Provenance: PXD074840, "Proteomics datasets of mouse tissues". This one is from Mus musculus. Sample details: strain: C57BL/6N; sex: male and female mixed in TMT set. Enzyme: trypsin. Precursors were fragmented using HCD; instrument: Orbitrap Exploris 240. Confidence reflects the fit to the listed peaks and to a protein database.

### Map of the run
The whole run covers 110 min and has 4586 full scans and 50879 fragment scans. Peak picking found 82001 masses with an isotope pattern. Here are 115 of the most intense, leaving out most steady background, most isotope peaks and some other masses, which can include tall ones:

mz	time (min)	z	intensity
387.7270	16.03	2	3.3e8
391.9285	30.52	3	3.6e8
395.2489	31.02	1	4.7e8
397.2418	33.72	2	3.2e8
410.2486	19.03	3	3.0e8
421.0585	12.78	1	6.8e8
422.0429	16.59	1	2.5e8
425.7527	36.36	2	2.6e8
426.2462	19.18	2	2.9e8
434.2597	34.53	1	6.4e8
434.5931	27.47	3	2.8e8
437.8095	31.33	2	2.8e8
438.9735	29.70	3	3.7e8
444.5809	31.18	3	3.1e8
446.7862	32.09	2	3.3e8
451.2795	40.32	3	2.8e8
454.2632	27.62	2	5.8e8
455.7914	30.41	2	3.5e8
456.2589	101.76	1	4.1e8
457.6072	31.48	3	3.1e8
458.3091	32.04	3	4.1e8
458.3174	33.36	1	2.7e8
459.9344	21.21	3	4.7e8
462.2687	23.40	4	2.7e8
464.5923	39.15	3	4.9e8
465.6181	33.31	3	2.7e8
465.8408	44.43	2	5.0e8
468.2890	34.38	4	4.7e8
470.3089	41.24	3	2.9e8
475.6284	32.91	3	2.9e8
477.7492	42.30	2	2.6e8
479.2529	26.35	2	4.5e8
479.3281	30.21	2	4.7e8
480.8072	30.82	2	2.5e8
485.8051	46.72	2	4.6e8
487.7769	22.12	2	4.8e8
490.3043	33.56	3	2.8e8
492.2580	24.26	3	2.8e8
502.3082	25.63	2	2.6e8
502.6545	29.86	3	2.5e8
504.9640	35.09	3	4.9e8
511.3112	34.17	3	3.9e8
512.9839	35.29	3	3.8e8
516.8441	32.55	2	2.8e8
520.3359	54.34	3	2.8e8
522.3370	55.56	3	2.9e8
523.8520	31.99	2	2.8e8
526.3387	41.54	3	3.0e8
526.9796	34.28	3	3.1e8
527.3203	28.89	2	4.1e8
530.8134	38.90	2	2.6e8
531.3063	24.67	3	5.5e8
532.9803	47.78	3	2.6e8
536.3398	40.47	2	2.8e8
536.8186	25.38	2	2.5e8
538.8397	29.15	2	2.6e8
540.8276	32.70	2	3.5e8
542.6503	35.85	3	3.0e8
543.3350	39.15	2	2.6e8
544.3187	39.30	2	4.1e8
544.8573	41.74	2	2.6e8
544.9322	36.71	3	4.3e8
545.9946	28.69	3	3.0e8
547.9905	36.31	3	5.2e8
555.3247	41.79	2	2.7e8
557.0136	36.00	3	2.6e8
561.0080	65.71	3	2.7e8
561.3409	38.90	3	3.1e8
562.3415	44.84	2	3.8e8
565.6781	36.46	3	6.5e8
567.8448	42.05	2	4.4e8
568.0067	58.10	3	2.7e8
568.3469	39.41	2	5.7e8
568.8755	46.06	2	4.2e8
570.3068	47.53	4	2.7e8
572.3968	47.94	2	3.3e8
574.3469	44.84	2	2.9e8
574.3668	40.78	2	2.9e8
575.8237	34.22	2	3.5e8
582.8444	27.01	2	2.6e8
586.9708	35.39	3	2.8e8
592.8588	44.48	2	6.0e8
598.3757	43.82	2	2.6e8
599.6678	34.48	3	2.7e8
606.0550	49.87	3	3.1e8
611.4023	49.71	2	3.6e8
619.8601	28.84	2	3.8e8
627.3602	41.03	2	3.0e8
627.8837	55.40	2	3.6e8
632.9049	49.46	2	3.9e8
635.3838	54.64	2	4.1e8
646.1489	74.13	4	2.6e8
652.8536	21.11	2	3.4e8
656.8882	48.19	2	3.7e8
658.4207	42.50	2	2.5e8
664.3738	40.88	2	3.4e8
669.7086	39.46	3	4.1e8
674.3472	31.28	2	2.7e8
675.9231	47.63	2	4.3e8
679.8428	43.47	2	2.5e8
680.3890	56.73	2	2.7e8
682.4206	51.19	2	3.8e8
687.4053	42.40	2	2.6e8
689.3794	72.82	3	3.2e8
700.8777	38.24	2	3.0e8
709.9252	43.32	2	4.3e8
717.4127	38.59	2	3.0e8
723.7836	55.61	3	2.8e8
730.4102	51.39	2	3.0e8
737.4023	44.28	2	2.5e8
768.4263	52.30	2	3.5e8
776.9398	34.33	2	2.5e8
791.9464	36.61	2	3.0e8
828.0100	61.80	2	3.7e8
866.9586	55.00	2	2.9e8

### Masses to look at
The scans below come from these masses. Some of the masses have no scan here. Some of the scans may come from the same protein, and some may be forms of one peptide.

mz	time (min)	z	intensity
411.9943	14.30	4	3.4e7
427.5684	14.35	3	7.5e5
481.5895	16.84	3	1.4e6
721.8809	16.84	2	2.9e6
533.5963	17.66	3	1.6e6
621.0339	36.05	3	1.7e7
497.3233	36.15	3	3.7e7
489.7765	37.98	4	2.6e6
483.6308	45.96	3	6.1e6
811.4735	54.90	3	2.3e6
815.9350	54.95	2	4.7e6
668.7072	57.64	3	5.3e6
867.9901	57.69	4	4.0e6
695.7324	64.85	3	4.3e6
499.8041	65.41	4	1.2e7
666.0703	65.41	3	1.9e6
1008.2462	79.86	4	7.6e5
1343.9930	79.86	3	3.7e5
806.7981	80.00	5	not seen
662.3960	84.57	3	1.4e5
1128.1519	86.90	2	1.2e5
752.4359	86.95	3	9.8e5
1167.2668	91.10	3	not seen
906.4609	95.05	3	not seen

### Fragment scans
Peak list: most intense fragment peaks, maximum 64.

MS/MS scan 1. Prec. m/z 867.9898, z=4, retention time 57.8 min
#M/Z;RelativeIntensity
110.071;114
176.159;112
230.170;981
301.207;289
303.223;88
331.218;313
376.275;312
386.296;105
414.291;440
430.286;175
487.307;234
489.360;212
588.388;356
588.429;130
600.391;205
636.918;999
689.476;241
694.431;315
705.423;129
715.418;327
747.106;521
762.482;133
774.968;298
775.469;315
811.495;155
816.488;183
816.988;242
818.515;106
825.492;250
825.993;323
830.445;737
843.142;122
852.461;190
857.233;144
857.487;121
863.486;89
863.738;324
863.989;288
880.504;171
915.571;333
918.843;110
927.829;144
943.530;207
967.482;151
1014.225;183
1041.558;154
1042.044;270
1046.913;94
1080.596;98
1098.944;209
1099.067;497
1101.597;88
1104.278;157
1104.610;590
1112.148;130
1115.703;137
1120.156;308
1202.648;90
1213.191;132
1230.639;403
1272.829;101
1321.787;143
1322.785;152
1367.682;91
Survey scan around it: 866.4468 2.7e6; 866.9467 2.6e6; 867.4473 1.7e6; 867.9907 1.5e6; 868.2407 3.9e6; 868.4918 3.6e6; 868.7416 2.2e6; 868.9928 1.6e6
Assignment: (tmt)-TVGIDDLTGEPLIQREDDK(tmt)PETVIK(tmt)
Certainty: 99%
From: GTP:AMP phosphotransferase AK3, mitochondrial (Ak3, Q9WTP7)
Identified fragments:
mz,ion
230.170,tag ion
303.223,a1+
331.218,b1+
376.275,y1+
430.286,b2+
487.307,b3+
489.360,y2+
588.429,y3+
600.391,b4+
636.918,y7++
689.476,y4+
694.431,y8++
715.418,b5+
747.106,y15+++
818.515,y5+
830.445,b6+
863.486,precursor-H2O++++
863.738,precursor-NH3++++
863.989,precursor-NH3++++ M+1
880.504,y19+++
915.571,y6+
918.843,y20+++
943.530,b7+
1041.558,b17++
1046.913,y24+++
1099.067,b18++
1101.597,b9+
1120.156,y15++
1202.648,a10+
1213.191,y17++
1230.639,b10+
1272.829,y7+

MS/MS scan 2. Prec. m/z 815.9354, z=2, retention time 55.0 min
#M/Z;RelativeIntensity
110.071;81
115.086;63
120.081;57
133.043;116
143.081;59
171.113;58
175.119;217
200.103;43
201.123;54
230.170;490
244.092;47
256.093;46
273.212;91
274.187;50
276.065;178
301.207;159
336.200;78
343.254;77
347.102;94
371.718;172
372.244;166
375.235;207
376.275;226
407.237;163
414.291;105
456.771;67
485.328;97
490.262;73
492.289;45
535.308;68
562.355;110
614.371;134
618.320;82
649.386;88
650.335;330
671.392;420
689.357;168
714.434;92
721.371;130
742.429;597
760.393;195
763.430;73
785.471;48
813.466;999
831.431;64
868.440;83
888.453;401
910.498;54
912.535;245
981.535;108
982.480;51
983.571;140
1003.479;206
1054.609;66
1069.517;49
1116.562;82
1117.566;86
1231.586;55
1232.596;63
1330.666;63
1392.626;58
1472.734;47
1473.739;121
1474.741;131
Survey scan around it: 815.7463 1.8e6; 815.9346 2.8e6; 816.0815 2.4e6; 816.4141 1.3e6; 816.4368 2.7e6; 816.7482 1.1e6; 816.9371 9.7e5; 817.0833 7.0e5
Assignment: (tmt)-AAYDAFNSWK(tmt)
Certainty: 99%
From: Succinate-semialdehyde dehydrogenase, mitochondrial (Aldh5a1, Q8BWF0)
Identified fragments:
mz,ion
120.081,immonium F
230.170,tag ion
273.212,a1+
301.207,b1+
372.244,b2+
376.275,y1+
535.308,b3+
562.355,y2+
649.386,y3+
650.335,b4+
721.371,b5+
763.430,y4+
868.440,b6+
910.498,y5+
981.535,y6+
982.480,b7+
1069.517,b8+
1330.666,y9+
Probable co-eluting peptide: (tmt)-LAAEGAAVAAC(cam)DLDGAAAQDTVR, 3+, precursor 815.75. Ions: y1+ 175.119, y2+ 274.187, y3+ 375.235, b2+ 414.291, b3+ 485.328, y4+ 490.262, b4+ 614.371, y5+ 618.320, b5+ 671.392, y6+ 689.357, b6+ 742.429, y7+ 760.393, b7+ 813.466, y8+ 831.431, y9+ 888.453, b8+ 912.535, b9+ 983.571, y10+ 1003.479, b10+ 1054.609, y11+ 1116.562, y12+ 1231.586

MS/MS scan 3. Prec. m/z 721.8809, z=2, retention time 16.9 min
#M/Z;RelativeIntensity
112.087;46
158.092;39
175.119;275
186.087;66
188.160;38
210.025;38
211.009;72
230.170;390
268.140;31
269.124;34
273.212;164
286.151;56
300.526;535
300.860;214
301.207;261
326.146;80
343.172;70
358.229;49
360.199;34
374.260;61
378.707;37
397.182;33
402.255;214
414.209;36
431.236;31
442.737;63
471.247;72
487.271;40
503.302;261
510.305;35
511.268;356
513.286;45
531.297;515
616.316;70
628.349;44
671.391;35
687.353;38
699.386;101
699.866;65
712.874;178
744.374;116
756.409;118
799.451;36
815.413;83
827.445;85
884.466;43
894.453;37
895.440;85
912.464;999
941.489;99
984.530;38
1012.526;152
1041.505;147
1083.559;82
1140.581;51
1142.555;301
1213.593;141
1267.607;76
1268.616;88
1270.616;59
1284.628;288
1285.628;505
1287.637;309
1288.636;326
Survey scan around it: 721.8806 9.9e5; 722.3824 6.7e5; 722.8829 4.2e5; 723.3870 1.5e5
Assignment: (tmt)-ATEPAGAGGAAGQR
Certainty: 99%
From: Solute carrier family 35 (UDP-N-acetylglucosamine (UDP-GlcNAc) transporter), member 3 (Slc35a3, E9Q3V2)
Identified fragments:
mz,ion
112.087,immonium R-NH3
158.092,y1-NH3+
175.119,y1+
186.087,internal GQ
230.170,tag ion
273.212,a1+
286.151,y2-NH3+
301.207,b1+
343.172,y3-NH3+
360.199,y3+
374.260,a2+
402.255,b2+
414.209,y4-NH3+
431.236,y4+
503.302,a3+
513.286,b3-H2O+
531.297,b3+
616.316,y7+
628.349,b4+
671.391,a5+
687.353,y8+
699.386,b5+
712.874,precursor-H2O++
744.374,y9+
756.409,b6+
799.451,a7+
815.413,y10+
827.445,b7+
884.466,b8+
895.440,y11-NH3+
912.464,y11+
941.489,b9+
984.530,a10+
1012.526,b10+
1041.505,y12+
1083.559,b11+
1140.581,b12+
1142.555,y13+

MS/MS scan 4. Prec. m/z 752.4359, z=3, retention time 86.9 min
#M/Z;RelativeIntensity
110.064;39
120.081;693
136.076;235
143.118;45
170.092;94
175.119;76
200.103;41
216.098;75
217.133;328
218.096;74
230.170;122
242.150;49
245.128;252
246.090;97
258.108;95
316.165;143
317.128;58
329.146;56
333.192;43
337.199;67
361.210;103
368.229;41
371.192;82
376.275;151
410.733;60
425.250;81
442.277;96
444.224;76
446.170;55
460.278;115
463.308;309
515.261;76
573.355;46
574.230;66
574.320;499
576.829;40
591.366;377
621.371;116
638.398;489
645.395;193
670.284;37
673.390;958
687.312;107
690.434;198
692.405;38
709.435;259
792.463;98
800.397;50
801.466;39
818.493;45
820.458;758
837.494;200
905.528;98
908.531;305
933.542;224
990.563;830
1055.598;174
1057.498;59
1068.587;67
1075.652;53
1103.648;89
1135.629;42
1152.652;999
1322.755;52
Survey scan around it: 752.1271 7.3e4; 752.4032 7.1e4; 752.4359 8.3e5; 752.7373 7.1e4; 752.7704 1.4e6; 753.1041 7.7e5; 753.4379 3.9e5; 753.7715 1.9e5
Assignment: (tmt)-MVNVFLGIPFAQAPVGPLR
Certainty: 99%
From: Carboxylesterase 3B (Ces3b, Q8VCU1)
Identified fragments:
mz,ion
120.081,immonium F
175.119,y1+
200.103,internal AQ
217.133,internal PF-CO
230.170,tag ion
245.128,internal PF
316.165,internal PFA
361.210,b1+
368.229,y3-NH3+
410.733,y8-NH3++
425.250,y4-NH3+
442.277,y4+
444.224,internal PFAQ
460.278,b2+
515.261,internal PFAQA
574.320,b3+
576.829,y11++
621.371,y6-NH3+
638.398,y6+
645.395,a4+
673.390,b4+
692.405,y7-NH3+
709.435,y7+
792.463,a5+
820.458,b5+
837.494,y8+
908.531,y9+
933.542,b6+
990.563,b7+
1055.598,y10+
1075.652,a8+
1103.648,b8+
1135.629,y11-NH3+
1152.652,y11+
1322.755,y13+

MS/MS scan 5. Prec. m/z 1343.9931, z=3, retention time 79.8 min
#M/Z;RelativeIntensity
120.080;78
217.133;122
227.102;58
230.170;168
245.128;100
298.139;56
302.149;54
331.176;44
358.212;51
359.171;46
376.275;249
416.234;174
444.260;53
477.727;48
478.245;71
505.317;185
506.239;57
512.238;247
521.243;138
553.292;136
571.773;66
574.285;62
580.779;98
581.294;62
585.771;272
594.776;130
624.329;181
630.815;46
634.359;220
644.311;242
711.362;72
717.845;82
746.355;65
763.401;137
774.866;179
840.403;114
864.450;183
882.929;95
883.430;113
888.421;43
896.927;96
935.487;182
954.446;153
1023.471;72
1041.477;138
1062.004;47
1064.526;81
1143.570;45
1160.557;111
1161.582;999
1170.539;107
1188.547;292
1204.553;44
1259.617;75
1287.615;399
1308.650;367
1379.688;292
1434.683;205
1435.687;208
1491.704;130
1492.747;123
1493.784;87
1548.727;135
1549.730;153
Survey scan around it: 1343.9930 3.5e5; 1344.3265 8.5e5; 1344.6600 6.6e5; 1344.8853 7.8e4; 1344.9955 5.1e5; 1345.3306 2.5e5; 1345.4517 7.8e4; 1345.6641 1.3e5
Assignment: (tmt)-ADHASENSFVFGGPFLTDESSLLAFPEATEEEK(tmt)
Certainty: 99%
From: Carboxylesterase 3B (Ces3b, Q8VCU1)
Identified fragments:
mz,ion
120.080,immonium F
217.133,internal PF-CO
227.102,internal PE
230.170,tag ion
245.128,internal PF
298.139,internal PEA
302.149,internal GPF
358.212,internal PFL
359.171,internal FGGP
376.275,y1+
416.234,b2+
477.727,b7++
505.317,y2+
512.238,b8-H2O++
521.243,b8++
553.292,b3+
574.285,internal PFLTD
581.294,y8++
585.771,b9-H2O++
594.776,b9++
624.329,b4+
634.359,y3+
644.311,b10++
711.362,b5+
717.845,b11++
746.355,b12++
763.401,y4+
774.866,b13++
840.403,b6+
864.450,y5+
888.421,b15-NH3++
896.927,b15++
935.487,y6+
954.446,b7+
1023.471,b8-H2O+
1041.477,b8+
1064.526,y7+
1143.570,y8-H2O+
1160.557,a9+
1161.582,y8+
1170.539,b9-H2O+
1188.547,b9+
1204.553,b21-NH3++
1259.617,a10+
1287.615,b10+
1308.650,y9+
1379.688,y10+
1434.683,b11+
1435.687,b11+ M+1
1491.704,b12+
1548.727,b13+
1549.730,b13+ M+1

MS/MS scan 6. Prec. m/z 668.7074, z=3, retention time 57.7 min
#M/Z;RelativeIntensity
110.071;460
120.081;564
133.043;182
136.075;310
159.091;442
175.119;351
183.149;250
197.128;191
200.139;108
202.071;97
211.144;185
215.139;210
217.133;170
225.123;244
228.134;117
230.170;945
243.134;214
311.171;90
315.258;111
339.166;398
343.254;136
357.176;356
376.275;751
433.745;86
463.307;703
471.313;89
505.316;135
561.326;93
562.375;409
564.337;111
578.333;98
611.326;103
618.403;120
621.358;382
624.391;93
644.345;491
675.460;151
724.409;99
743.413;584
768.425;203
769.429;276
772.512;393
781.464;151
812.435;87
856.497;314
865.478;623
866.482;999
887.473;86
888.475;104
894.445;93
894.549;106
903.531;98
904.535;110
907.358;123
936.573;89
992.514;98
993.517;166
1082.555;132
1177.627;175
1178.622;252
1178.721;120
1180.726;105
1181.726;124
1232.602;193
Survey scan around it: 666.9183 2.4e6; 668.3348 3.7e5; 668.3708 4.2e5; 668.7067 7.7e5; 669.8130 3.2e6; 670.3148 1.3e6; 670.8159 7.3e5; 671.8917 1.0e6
Assignment: (tmt)-EVGEVLC(cam)TDPLVSK(tmt)
Certainty: 99%
From: Succinate-semialdehyde dehydrogenase, mitochondrial (Aldh5a1, Q8BWF0)
Identified fragments:
mz,ion
133.043,immonium C(cam)
230.170,tag ion
376.275,y1+
463.307,y2+
562.375,y3+
644.345,b4+
675.460,y4+
743.413,b5+
772.512,y5+
856.497,b6+
1232.602,b9+

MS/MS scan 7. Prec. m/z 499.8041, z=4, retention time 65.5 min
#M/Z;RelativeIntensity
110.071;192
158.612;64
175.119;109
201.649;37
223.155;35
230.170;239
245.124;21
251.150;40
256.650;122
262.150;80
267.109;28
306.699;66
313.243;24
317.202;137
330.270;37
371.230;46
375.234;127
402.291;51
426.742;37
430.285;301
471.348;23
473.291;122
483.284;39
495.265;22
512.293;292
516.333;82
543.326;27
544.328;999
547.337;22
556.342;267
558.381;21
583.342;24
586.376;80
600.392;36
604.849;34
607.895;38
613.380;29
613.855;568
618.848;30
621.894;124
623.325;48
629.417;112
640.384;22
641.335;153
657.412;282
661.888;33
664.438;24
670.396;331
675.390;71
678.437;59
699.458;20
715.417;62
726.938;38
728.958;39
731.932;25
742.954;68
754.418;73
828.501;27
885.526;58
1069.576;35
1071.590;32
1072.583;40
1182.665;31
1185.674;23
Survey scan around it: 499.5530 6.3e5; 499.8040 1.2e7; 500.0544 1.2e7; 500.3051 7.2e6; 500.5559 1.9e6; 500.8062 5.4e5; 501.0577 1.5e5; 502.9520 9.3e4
Assignment: (tmt)-SLNILDK(tmt)LEHLSR
Certainty: 99%
From: Carboxylesterase 3B (Ces3b, Q8VCU1)
Identified fragments:
mz,ion
110.071,immonium H
175.119,y1+
223.155,internal HL-CO
230.170,tag ion
245.124,y2-NH3+
251.150,internal HL
256.650,y4++
262.150,y2+
267.109,internal EH
317.202,b1+
371.230,y7+++
375.234,y3+
402.291,a2+
430.285,b2+
471.348,internal K(tmt)L
473.291,internal DK(tmt)
495.265,y4-NH3+
512.293,y4+
516.333,a3+
544.328,b3+
547.337,y7-H2O++
556.342,y7++
586.376,internal LDK(tmt)
600.392,internal K(tmt)LE
604.849,y8-H2O++
613.380,b7-NH3++
613.855,y8++
621.894,b7++
623.325,y5-H2O+
629.417,a4+
640.384,b4-NH3+
641.335,y5+
657.412,b4+
661.888,y9-NH3++
670.396,y9++
678.437,b8++
699.458,internal ILDK(tmt)
715.417,internal DK(tmt)LE
726.938,y10++
742.954,b9++
754.418,y6+
885.526,b6+

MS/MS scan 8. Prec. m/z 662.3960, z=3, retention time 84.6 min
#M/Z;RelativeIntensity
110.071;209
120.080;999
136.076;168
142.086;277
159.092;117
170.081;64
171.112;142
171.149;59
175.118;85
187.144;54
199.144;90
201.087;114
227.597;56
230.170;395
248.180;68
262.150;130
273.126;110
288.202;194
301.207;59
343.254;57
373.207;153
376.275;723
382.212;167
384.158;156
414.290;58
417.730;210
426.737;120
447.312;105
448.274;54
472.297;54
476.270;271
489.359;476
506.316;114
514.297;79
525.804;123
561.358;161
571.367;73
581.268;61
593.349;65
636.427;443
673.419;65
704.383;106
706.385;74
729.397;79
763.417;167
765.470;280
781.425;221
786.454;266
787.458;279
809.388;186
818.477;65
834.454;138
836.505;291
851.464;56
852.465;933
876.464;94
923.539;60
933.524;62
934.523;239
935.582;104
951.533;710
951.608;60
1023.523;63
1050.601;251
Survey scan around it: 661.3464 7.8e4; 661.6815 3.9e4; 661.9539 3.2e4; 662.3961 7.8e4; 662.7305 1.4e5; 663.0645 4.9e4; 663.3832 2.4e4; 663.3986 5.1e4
Assignment: (tmt)-YLSSTAVVVAEFLK(tmt)
Certainty: 99%
From: Solute carrier family 35 (UDP-N-acetylglucosamine (UDP-GlcNAc) transporter), member 3 (Slc35a3, E9Q3V2)
Identified fragments:
mz,ion
120.080,immonium F
136.076,immonium Y
171.112,internal AV
171.149,internal VV-CO
199.144,internal VV
201.087,internal AE
230.170,tag ion
376.275,y1+
489.359,y2+
506.316,b2+
593.349,b3+
636.427,y3+
763.417,b5-H2O+
765.470,y4+
781.425,b5+
834.454,b6-H2O+
836.505,y5+
852.465,b6+
923.539,a7+
933.524,b7-H2O+
935.582,y6+
951.533,b7+
1050.601,b8+

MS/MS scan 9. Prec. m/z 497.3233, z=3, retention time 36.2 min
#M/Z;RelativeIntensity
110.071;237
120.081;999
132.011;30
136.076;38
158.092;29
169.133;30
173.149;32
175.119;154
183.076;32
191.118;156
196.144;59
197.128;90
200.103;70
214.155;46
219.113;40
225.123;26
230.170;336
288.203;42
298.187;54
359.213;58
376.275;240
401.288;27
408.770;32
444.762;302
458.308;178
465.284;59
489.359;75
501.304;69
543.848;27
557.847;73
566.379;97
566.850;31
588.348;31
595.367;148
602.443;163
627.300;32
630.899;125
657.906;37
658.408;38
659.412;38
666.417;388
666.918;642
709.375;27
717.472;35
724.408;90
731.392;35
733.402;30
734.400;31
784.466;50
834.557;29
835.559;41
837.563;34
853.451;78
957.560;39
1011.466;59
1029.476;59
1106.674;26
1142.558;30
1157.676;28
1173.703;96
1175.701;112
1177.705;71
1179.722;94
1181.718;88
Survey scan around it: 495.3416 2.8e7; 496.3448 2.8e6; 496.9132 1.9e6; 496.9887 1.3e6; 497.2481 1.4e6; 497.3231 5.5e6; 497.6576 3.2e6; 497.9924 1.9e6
Assignment: (tmt)-EGK(tmt)DLIK(tmt)
Certainty: 98%
From: Carboxylesterase 3B (Ces3b, Q8VCU1)
Identified fragments:
mz,ion
230.170,tag ion
359.213,b1+
376.275,y1+
444.762,b4++
489.359,y2+
501.304,b5++
557.847,b6++
566.379,y6++
602.443,y3+
717.472,y4+

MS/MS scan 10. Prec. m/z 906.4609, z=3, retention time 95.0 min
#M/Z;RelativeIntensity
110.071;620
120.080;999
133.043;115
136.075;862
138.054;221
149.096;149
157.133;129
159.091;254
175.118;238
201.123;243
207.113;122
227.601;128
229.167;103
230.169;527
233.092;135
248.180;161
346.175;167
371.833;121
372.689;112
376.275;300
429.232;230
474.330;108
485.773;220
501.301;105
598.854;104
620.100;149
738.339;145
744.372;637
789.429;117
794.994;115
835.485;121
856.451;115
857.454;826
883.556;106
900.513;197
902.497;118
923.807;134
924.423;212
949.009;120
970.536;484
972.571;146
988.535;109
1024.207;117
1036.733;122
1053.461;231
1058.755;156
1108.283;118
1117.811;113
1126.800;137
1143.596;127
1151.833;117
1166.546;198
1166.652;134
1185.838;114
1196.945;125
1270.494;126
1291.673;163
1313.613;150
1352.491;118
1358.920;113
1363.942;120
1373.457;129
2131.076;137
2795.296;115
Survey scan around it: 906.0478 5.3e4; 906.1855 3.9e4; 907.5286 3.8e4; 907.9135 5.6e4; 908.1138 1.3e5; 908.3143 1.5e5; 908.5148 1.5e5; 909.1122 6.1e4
Assignment: (tmt)-EAQGEILYSALFLEWFSEEAR
Certainty: 99%
From: Succinate-semialdehyde dehydrogenase, mitochondrial (Aldh5a1, Q8BWF0)
Identified fragments:
mz,ion
120.080,immonium F
136.075,immonium Y
159.091,immonium W
175.118,y1+
230.169,tag ion
738.339,y6+
744.372,b5+
857.454,b6+
924.423,y7+
970.536,b7+
1053.461,y8+
1166.546,y9+
1291.673,b10+
1313.613,y10+

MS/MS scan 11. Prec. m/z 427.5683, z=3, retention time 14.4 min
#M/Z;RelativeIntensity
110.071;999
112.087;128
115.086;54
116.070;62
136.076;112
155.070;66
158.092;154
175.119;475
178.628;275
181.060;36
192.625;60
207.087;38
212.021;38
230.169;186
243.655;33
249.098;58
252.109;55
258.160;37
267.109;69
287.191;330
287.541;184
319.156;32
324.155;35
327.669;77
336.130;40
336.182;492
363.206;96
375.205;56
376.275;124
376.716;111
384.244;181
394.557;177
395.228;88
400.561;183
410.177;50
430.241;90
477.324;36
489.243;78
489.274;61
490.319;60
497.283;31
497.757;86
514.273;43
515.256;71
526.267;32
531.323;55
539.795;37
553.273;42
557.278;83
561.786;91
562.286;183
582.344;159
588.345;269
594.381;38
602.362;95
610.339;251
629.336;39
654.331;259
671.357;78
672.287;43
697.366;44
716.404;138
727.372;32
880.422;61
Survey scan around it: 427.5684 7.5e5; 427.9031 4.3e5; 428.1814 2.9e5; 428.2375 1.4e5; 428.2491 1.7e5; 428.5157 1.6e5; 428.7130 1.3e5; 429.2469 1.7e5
Assignment: (tmt)-GPPEPNRER
Certainty: 98%
From: Solute carrier family 35 (UDP-N-acetylglucosamine (UDP-GlcNAc) transporter), member 3 (Slc35a3, E9Q3V2)
Identified fragments:
mz,ion
112.087,immonium R-NH3
158.092,y1-NH3+
175.119,y1+
230.169,tag ion
287.191,b1+
324.155,internal PPE
327.669,y5-NH3++
336.182,y5++
384.244,b2+
489.243,y8-NH3++
489.274,b7++
497.757,y8++
557.278,y4-NH3+
582.344,a4+
610.339,b4+
654.331,y5-NH3+
671.357,y5+
880.422,y7-NH3+

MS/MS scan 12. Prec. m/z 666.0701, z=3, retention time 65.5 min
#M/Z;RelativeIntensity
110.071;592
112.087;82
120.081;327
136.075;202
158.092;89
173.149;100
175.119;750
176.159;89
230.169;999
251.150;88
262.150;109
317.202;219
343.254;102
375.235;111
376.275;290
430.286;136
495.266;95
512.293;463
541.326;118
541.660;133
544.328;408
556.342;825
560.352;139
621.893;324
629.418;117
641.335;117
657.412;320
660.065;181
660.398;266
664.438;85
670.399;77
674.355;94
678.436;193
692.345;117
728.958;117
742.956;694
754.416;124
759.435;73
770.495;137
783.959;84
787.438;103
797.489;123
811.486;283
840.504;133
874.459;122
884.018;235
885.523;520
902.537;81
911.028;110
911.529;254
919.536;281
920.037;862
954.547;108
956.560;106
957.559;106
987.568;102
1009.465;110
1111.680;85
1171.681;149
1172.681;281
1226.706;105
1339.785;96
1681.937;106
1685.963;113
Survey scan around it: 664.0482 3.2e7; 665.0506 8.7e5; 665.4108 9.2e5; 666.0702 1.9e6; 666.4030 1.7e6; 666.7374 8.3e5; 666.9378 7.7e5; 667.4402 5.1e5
The same neutral mass as scan 7, at another charge and at about the same time. The peaks in common include scan 7's y1+, y2+, y3+, y4+, y5+, y6+, y7++ and y9++.
Assignment: (tmt)-SLNILDK(tmt)LEHLSR
Certainty: 99%
From: Carboxylesterase 3B (Ces3b, Q8VCU1)
Identified fragments:
mz,ion
110.071,immonium H
112.087,immonium R-NH3
158.092,y1-NH3+
175.119,y1+
230.169,tag ion
251.150,internal HL
262.150,y2+
317.202,b1+
375.235,y3+
430.286,b2+
495.266,y4-NH3+
512.293,y4+
544.328,b3+
556.342,y7++
621.893,b7++
629.418,a4+
641.335,y5+
657.412,b4+
660.065,precursor-H2O+++
660.398,precursor-NH3+++
670.399,y9++
678.436,b8++
742.956,b9++
754.416,y6+
770.495,b5+
783.959,y11++
811.486,b10++
840.504,y12++
885.523,b6+
902.537,b12-H2O++
1111.680,y7+
1226.706,y8+
1339.785,y9+

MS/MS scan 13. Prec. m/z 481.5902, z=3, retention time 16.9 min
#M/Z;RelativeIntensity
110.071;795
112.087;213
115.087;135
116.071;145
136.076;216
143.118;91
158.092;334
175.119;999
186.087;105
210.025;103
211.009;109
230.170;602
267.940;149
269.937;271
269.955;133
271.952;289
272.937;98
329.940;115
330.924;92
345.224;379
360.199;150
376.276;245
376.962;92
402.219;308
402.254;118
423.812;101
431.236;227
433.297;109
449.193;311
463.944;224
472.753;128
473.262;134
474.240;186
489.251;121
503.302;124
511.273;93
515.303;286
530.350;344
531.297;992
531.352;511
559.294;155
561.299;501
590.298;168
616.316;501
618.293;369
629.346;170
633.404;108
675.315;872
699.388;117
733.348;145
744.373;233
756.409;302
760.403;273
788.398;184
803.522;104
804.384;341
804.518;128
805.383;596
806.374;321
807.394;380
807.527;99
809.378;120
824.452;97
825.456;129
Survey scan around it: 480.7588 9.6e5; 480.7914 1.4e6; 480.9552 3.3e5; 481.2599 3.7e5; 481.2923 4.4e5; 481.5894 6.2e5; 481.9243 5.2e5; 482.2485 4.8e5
The same neutral mass as scan 3, at another charge and at about the same time. Recurring here: scan 3's b3+, b5+, b6+, y1+, y3+, y4+, y7+ and y9+.
Assignment: (tmt)-ATEPAGAGGAAGQR
Certainty: 99%
From: Solute carrier family 35 (UDP-N-acetylglucosamine (UDP-GlcNAc) transporter), member 3 (Slc35a3, E9Q3V2)
Identified fragments:
mz,ion
112.087,immonium R-NH3
158.092,y1-NH3+
175.119,y1+
186.087,internal GAG
230.170,tag ion
360.199,y3+
402.254,b2+
431.236,y4+
503.302,a3+
531.297,b3+
559.294,y6+
616.316,y7+
699.388,b5+
744.373,y9+
756.409,b6+
Probable co-eluting peptide: (tmt)-GDSEGLR, 2+, precursor 481.76. Ions: y3+ 345.224, b2+ 402.219, b3+ 489.251, y5+ 561.299, b4+ 618.293, b5+ 675.315, b6+ 788.398

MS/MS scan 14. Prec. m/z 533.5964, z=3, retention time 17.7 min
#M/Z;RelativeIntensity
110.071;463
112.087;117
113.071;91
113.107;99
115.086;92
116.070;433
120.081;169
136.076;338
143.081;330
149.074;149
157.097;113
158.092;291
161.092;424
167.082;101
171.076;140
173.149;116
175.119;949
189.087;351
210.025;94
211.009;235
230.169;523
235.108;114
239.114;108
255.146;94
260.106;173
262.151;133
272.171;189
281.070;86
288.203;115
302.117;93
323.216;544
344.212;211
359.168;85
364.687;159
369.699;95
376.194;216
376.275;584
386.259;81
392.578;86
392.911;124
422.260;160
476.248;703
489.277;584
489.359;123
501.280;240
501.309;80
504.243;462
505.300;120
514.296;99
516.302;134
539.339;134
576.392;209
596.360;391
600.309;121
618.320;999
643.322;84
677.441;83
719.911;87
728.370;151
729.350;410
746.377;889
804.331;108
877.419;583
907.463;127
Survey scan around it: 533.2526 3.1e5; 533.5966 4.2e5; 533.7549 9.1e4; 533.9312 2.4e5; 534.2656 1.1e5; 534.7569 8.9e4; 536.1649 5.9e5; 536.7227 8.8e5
Assignment: THSQGGYGSQGYK(tmt)
Certainty: 60%
From: Phenylalanine--tRNA ligase alpha subunit (Farsa, Q8C0C7), if the peptide is right
Identified fragments:
mz,ion
110.071,immonium H
136.076,immonium Y
230.169,tag ion
239.114,b2+
376.275,y1+
539.339,y2+
596.360,y3+

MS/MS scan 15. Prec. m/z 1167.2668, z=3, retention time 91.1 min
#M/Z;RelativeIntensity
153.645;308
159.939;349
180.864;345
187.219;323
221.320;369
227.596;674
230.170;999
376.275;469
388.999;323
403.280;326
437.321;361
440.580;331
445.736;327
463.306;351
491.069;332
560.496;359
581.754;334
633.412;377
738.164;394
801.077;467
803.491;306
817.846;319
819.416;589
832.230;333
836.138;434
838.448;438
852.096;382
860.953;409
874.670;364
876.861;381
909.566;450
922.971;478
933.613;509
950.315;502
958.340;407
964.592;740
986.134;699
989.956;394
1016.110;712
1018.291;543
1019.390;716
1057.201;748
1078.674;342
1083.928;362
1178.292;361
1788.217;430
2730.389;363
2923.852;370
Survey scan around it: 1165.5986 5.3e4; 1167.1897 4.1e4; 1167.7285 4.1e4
Assignment: unidentified

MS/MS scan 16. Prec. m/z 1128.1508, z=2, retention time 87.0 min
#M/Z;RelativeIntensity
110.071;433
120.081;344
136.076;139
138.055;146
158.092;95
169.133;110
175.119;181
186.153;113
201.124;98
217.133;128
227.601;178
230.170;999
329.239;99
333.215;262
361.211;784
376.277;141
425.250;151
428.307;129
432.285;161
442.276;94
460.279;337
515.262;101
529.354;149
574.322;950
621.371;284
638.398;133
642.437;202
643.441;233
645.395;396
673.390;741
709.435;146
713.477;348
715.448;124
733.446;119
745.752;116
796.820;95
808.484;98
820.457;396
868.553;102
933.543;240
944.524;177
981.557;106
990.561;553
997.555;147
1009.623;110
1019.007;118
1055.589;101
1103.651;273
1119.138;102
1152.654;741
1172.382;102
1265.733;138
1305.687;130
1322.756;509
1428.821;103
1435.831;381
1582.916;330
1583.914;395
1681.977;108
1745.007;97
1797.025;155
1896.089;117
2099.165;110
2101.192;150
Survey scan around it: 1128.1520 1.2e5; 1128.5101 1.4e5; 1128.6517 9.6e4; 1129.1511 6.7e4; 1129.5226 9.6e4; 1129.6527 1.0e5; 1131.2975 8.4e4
Same neutral mass as scan 4, in a different charge state and at about the same time. Recurring here: scan 4's b8+, y1+, y4+, y6+, y7+, y10+, y11+ and y13+.
Assignment: (tmt)-MVNVFLGIPFAQAPVGPLR
Certainty: 99%
From: Carboxylesterase 3B (Ces3b, Q8VCU1)
Identified fragments:
mz,ion
120.081,immonium F
158.092,y1-NH3+
175.119,y1+
230.170,tag ion
333.215,a1+
361.211,b1+
425.250,y4-NH3+
432.285,a2+
442.276,y4+
460.279,b2+
515.262,internal PFAQA
574.322,b3+
621.371,y6-NH3+
638.398,y6+
645.395,a4+
673.390,b4+
709.435,y7+
820.457,b5+
933.543,b6+
990.561,b7+
1055.589,y10+
1103.651,b8+
1119.138,precursor-H2O++
1152.654,y11+
1265.733,y12+
1322.756,y13+
1435.831,y14+
1582.916,y15+
1583.914,y15+ M+1
1681.977,y16+

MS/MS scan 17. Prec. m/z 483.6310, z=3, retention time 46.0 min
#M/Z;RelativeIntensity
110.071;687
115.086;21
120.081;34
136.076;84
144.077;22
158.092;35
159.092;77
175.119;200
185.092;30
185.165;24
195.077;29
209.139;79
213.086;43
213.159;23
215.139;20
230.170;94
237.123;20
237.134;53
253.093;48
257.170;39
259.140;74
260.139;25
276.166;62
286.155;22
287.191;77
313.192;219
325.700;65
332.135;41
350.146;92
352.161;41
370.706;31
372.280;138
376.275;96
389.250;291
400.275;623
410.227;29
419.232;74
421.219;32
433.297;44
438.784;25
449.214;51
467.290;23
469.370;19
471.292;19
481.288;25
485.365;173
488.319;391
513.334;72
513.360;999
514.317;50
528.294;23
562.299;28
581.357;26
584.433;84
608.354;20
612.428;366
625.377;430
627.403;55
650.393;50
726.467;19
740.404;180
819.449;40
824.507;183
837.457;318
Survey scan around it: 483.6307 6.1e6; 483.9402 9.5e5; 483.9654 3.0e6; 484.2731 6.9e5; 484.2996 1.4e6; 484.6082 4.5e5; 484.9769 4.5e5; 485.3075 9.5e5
Assignment: (tmt)-GLLVPDHVITR
Certainty: 99%
From: Adenylate kinase 4, mitochondrial (Ak4, Q9WUR9)
Identified fragments:
mz,ion
110.071,immonium H
158.092,y1-NH3+
175.119,y1+
185.092,internal PD-CO
185.165,internal LV-CO
209.139,internal HV-CO
213.086,internal PD
213.159,internal LV
215.139,internal IT
230.170,tag ion
237.134,internal HV
253.093,internal DH
259.140,y2-NH3+
276.166,y2+
287.191,b1+
313.192,y5++
350.146,internal PDH
352.161,internal DHV
370.706,y6++
372.280,a2+
389.250,y3+
400.275,b2+
410.227,y7-H2O++
419.232,y7++
449.214,internal VPDH
471.292,y4-NH3+
481.288,b7++
485.365,a3+
488.319,y4+
513.360,b3+
562.299,internal PDHVI
584.433,a4+
608.354,y5-NH3+
612.428,b4+
625.377,y5+
740.404,y6+
819.449,y7-H2O+
824.507,b6+
837.457,y7+

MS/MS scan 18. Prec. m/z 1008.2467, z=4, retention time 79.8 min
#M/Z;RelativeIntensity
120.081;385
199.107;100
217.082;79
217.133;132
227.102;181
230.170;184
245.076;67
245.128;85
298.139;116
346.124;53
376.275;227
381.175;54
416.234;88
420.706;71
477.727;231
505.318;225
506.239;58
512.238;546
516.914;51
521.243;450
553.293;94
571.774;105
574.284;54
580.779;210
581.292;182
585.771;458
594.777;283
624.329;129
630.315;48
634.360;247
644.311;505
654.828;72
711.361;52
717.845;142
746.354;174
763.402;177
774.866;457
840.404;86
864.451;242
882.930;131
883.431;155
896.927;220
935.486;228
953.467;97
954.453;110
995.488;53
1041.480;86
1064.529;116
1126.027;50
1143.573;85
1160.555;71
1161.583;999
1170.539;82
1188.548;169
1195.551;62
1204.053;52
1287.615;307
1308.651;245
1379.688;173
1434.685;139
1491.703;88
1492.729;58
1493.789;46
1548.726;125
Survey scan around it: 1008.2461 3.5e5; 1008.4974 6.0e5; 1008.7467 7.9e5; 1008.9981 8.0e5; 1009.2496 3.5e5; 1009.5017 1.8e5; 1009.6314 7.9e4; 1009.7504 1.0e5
The same neutral mass as scan 5, at another charge and at about the same time. The peaks in common include that scan's y4+, y5+, y6+, y7+, y8+, y8++, y9+ and y10+.
Assignment: (tmt)-ADHASENSFVFGGPFLTDESSLLAFPEATEEEK(tmt)
Certainty: 99%
From: Carboxylesterase 3B (Ces3b, Q8VCU1)
Identified fragments:
mz,ion
120.081,immonium F
199.107,internal PE-CO
217.082,internal SE
217.133,internal PF-CO
227.102,internal PE
230.170,tag ion
245.076,internal DE
245.128,internal PF
298.139,internal PEA
346.124,internal TDE
376.275,y1+
416.234,b2+
420.706,b6++
477.727,b7++
505.318,y2+
512.238,b8-H2O++
521.243,b8++
553.293,b3+
574.284,internal PFLTD
581.292,y8++
585.771,b9-H2O++
594.777,b9++
624.329,b4+
634.360,y3+
644.311,b10++
654.828,y9++
711.361,b5+
717.845,b11++
746.354,b12++
763.402,y4+
774.866,b13++
840.404,b6+
864.451,y5+
896.927,b15++
935.486,y6+
953.467,b16++
954.453,b7+
995.488,b17-NH3++
1041.480,b8+
1064.529,y7+
1126.027,b19++
1143.573,y8-H2O+
1160.555,a9+
1161.583,y8+
1170.539,b9-H2O+
1188.548,b9+
1204.053,b21-H2O++
1287.615,b10+
1308.651,y9+
1379.688,y10+
1434.685,b11+
1491.703,b12+
1548.726,b13+

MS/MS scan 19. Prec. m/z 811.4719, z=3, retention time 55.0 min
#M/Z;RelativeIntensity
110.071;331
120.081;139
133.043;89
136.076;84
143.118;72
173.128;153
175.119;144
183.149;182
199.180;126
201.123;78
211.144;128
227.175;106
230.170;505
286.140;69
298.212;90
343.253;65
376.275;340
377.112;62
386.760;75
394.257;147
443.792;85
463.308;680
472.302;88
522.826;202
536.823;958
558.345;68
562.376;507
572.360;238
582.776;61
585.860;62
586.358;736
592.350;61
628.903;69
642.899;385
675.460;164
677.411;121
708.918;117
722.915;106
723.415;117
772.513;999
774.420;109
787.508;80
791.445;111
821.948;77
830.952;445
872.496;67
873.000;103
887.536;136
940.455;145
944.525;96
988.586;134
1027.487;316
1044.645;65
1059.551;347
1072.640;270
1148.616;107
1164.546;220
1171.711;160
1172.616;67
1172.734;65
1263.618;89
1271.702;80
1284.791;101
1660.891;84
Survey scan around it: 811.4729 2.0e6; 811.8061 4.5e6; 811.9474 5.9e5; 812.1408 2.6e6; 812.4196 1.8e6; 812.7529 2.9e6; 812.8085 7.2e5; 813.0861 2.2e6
Compared with scan 6, the neutral mass is about 428.29 Da heavier. The peaks in common include scan 6's y1+, y2+, y3+, y4+ and y5+. Shifted by that mass: scan 6's b4+ to 1072.640 (b6+ here), b5+ to 1171.711 (b7+ here), b6+ to 1284.791 (b8+ here), b9+ to 1660.891 (b11+ here).
Assignment: (tmt)-AK(tmt)EVGEVLC(cam)TDPLVSK(tmt)
Certainty: 99%
From: Succinate-semialdehyde dehydrogenase, mitochondrial (Aldh5a1, Q8BWF0)
Identified fragments:
mz,ion
133.043,immonium C(cam)
183.149,internal PL-CO
211.144,internal PL
230.170,tag ion
286.140,internal EVG
376.275,y1+
377.112,internal C(cam)TD
386.760,y5++
394.257,b3++
443.792,b4++
463.308,y2+
472.302,b5++
536.823,b6++
562.376,y3+
586.358,b7++
642.899,b8++
675.460,y4+
722.915,b9++
723.415,b9++ M+1
772.513,y5+
787.508,b3+
821.948,b11-H2O++
830.952,b11++
887.536,y6+
988.586,y7+
1044.645,a6+
1072.640,b6+
1148.616,y8+
1171.711,b7+
1284.791,b8+
1660.891,b11+

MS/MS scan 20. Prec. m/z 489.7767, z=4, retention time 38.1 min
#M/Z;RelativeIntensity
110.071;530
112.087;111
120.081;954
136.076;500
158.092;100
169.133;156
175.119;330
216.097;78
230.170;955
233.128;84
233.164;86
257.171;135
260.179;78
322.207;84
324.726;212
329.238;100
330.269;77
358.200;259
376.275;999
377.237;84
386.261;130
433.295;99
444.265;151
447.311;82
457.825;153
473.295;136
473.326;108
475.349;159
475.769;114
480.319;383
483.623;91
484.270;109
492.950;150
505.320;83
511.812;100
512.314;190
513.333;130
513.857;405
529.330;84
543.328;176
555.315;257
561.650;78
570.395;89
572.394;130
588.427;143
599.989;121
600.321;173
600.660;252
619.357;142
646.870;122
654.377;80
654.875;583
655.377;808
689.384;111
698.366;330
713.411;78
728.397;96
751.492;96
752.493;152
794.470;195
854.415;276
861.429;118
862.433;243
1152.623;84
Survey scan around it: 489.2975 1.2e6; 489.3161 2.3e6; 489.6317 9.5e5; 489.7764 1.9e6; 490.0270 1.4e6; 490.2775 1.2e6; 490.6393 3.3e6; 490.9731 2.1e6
Assignment: (tmt)-DRPFK(tmt)PYNFSAR
Certainty: 90%
From: Phenylalanine--tRNA ligase alpha subunit (Farsa, Q8C0C7)
Identified fragments:
mz,ion
112.087,immonium R-NH3
120.081,immonium F
136.076,immonium Y
158.092,y1-NH3+
175.119,y1+
230.170,tag ion
473.295,a2+
484.270,b2-NH3+
492.950,b8+++
543.328,b5-NH3++
728.397,y10++
854.415,y7+

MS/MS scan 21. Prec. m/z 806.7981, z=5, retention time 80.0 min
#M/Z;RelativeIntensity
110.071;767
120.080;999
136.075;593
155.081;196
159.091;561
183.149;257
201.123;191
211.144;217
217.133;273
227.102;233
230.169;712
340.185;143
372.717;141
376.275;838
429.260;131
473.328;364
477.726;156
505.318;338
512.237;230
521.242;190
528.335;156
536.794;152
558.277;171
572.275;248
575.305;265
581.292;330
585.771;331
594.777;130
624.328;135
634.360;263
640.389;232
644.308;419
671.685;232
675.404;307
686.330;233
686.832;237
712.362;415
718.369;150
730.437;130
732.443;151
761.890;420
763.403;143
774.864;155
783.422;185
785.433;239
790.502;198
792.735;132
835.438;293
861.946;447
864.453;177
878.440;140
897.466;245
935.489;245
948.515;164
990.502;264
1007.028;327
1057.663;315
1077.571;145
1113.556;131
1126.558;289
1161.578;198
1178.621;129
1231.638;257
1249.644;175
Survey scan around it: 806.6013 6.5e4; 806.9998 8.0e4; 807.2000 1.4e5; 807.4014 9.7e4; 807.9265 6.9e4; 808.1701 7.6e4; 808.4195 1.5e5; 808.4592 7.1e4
Same neutral mass as scan 5, in a different charge state and at about the same time. The peaks in common include that scan's y1+, y2+, y3+, y4+, y5+, y6+, y8+ and y8++.
Assignment: (tmt)-ADHASENSFVFGGPFLTDESSLLAFPEATEEEK(tmt)
Certainty: 90%
From: Carboxylesterase 3B (Ces3b, Q8VCU1)
Identified fragments:
mz,ion
110.071,immonium H
120.080,immonium F
230.169,tag ion
376.275,y1+
477.726,b7++
505.318,y2+
512.237,b8-H2O++
521.242,b8++
581.292,y8++
585.771,b9-H2O++
594.777,b9++
624.328,b4+
634.360,y3+
644.308,b10++
763.403,y4+
774.864,b13++
864.453,y5+
935.489,y6+
1161.578,y8+

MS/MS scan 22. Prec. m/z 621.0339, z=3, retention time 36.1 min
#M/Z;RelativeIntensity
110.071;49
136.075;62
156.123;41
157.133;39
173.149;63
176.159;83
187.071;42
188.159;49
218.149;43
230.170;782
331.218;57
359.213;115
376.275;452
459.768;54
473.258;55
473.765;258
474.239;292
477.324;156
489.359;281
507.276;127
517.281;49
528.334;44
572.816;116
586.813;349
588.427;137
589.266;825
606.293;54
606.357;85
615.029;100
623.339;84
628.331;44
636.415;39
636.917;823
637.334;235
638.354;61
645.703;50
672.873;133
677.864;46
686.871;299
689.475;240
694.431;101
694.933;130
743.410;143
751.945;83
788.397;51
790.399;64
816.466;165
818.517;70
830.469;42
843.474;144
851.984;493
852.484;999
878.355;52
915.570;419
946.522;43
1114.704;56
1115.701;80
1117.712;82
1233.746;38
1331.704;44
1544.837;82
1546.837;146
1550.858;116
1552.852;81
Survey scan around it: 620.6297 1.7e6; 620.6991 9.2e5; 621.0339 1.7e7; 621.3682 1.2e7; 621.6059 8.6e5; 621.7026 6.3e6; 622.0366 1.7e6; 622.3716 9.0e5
Relative to scan 1, this peptide measures about 1607.85 Da lighter. The peaks in common include that scan's y1+, y2+, y3+, y4+, y5+, y6+, y7++ and y8++.
Assignment: (tmt)-EDDK(tmt)PETVIK(tmt)
Certainty: 99%
From: GTP:AMP phosphotransferase AK3, mitochondrial (Ak3, Q9WTP7)
Identified fragments:
mz,ion
230.170,tag ion
331.218,a1+
359.213,b1+
376.275,y1+
473.765,b4++
474.239,b2+
489.359,y2+
586.813,b6++
588.427,y3+
589.266,b3+
615.029,precursor-H2O+++
628.331,b7-H2O++
636.917,y7++
637.334,b7++
677.864,b8-H2O++
686.871,b8++
689.475,y4+
694.431,y8++
694.933,y8++ M+1
743.410,b9++
751.945,y9++
818.517,y5+
915.570,y6+
946.522,b4+

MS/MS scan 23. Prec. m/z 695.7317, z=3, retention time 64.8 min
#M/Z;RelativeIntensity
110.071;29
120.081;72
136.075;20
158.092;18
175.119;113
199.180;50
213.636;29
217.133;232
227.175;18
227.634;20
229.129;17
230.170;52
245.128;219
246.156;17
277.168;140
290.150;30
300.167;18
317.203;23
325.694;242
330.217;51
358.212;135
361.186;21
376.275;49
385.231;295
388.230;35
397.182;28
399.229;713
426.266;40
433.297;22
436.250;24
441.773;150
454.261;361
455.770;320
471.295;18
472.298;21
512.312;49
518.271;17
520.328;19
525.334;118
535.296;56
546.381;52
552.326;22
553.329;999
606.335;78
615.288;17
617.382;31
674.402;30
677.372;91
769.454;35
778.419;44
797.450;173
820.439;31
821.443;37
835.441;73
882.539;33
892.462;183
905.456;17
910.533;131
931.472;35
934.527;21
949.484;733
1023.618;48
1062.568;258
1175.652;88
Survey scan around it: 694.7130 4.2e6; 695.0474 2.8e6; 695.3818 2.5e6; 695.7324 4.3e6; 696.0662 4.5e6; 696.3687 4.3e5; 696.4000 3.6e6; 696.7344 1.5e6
Assignment: (ac)-GASGRLLRAVIM(ox)GAPGSGK(tmt)
Certainty: 90%
From: GTP:AMP phosphotransferase AK3, mitochondrial (Ak3, Q9WTP7)
Identified fragments:
mz,ion
230.170,tag ion
376.275,y1+
433.297,y2+
454.261,b9-NH3++
512.312,b10++
520.328,y3+
674.402,y5+
931.472,y8-H2O+
949.484,y8+
1023.618,b10+
1062.568,y9+

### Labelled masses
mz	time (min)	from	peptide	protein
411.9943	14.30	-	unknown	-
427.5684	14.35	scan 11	(tmt)-GPPEPNRER	Slc35a3
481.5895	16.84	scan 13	(tmt)-ATEPAGAGGAAGQR	Slc35a3
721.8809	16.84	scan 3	(tmt)-ATEPAGAGGAAGQR	Slc35a3
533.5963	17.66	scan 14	THSQGGYGSQGYK(tmt) (uncertain)	Farsa, if the peptide is right
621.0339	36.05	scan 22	(tmt)-EDDK(tmt)PETVIK(tmt)	Ak3
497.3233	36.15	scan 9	(tmt)-EGK(tmt)DLIK(tmt)	Ces3b
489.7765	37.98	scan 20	(tmt)-DRPFK(tmt)PYNFSAR	Farsa
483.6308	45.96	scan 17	(tmt)-GLLVPDHVITR	Ak4
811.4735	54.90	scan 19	(tmt)-AK(tmt)EVGEVLC(cam)TDPLVSK(tmt)	Aldh5a1
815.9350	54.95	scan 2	(tmt)-AAYDAFNSWK(tmt)	Aldh5a1
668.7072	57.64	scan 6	(tmt)-EVGEVLC(cam)TDPLVSK(tmt)	Aldh5a1
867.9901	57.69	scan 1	(tmt)-TVGIDDLTGEPLIQREDDK(tmt)PETVIK(tmt)	Ak3
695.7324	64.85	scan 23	(ac)-GASGRLLRAVIM(ox)GAPGSGK(tmt)	Ak3
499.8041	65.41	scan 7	(tmt)-SLNILDK(tmt)LEHLSR	Ces3b
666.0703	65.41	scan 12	(tmt)-SLNILDK(tmt)LEHLSR	Ces3b
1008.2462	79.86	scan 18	(tmt)-ADHASENSFVFGGPFLTDESSLLAFPEATEEEK(tmt)	Ces3b
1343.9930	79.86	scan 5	(tmt)-ADHASENSFVFGGPFLTDESSLLAFPEATEEEK(tmt)	Ces3b
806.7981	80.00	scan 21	(tmt)-ADHASENSFVFGGPFLTDESSLLAFPEATEEEK(tmt)	Ces3b
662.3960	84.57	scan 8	(tmt)-YLSSTAVVVAEFLK(tmt)	Slc35a3
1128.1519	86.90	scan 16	(tmt)-MVNVFLGIPFAQAPVGPLR	Ces3b
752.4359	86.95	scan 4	(tmt)-MVNVFLGIPFAQAPVGPLR	Ces3b
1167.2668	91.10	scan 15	unknown	-
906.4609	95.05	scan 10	(tmt)-EAQGEILYSALFLEWFSEEAR	Aldh5a1

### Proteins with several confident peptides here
- Scans 1, 22 and 23: 3 peptides of GTP:AMP phosphotransferase AK3, mitochondrial (Ak3, Q9WTP7). These scans cover residues 2-20 and 147-171 of its 227 residues.
- Scans 2, 6, 10 and 19: 4 peptides of Succinate-semialdehyde dehydrogenase, mitochondrial (Aldh5a1, Q8BWF0). These scans cover residues 92-101, 140-160 and 252-267 of its 523 residues.
- Scans 3, 8, 11 and 13: 3 peptides of Solute carrier family 35 (UDP-N-acetylglucosamine (UDP-GlcNAc) transporter), member 3 (Slc35a3, E9Q3V2). These scans cover residues 51-59, 90-103 and 177-190 of its 202 residues.
- Scans 4, 5, 7, 9, 12, 16, 18 and 21: 4 peptides of Carboxylesterase 3B (Ces3b, Q8VCU1). These scans cover residues 59-77, 300-306, 355-367 and 458-490 of its 571 residues.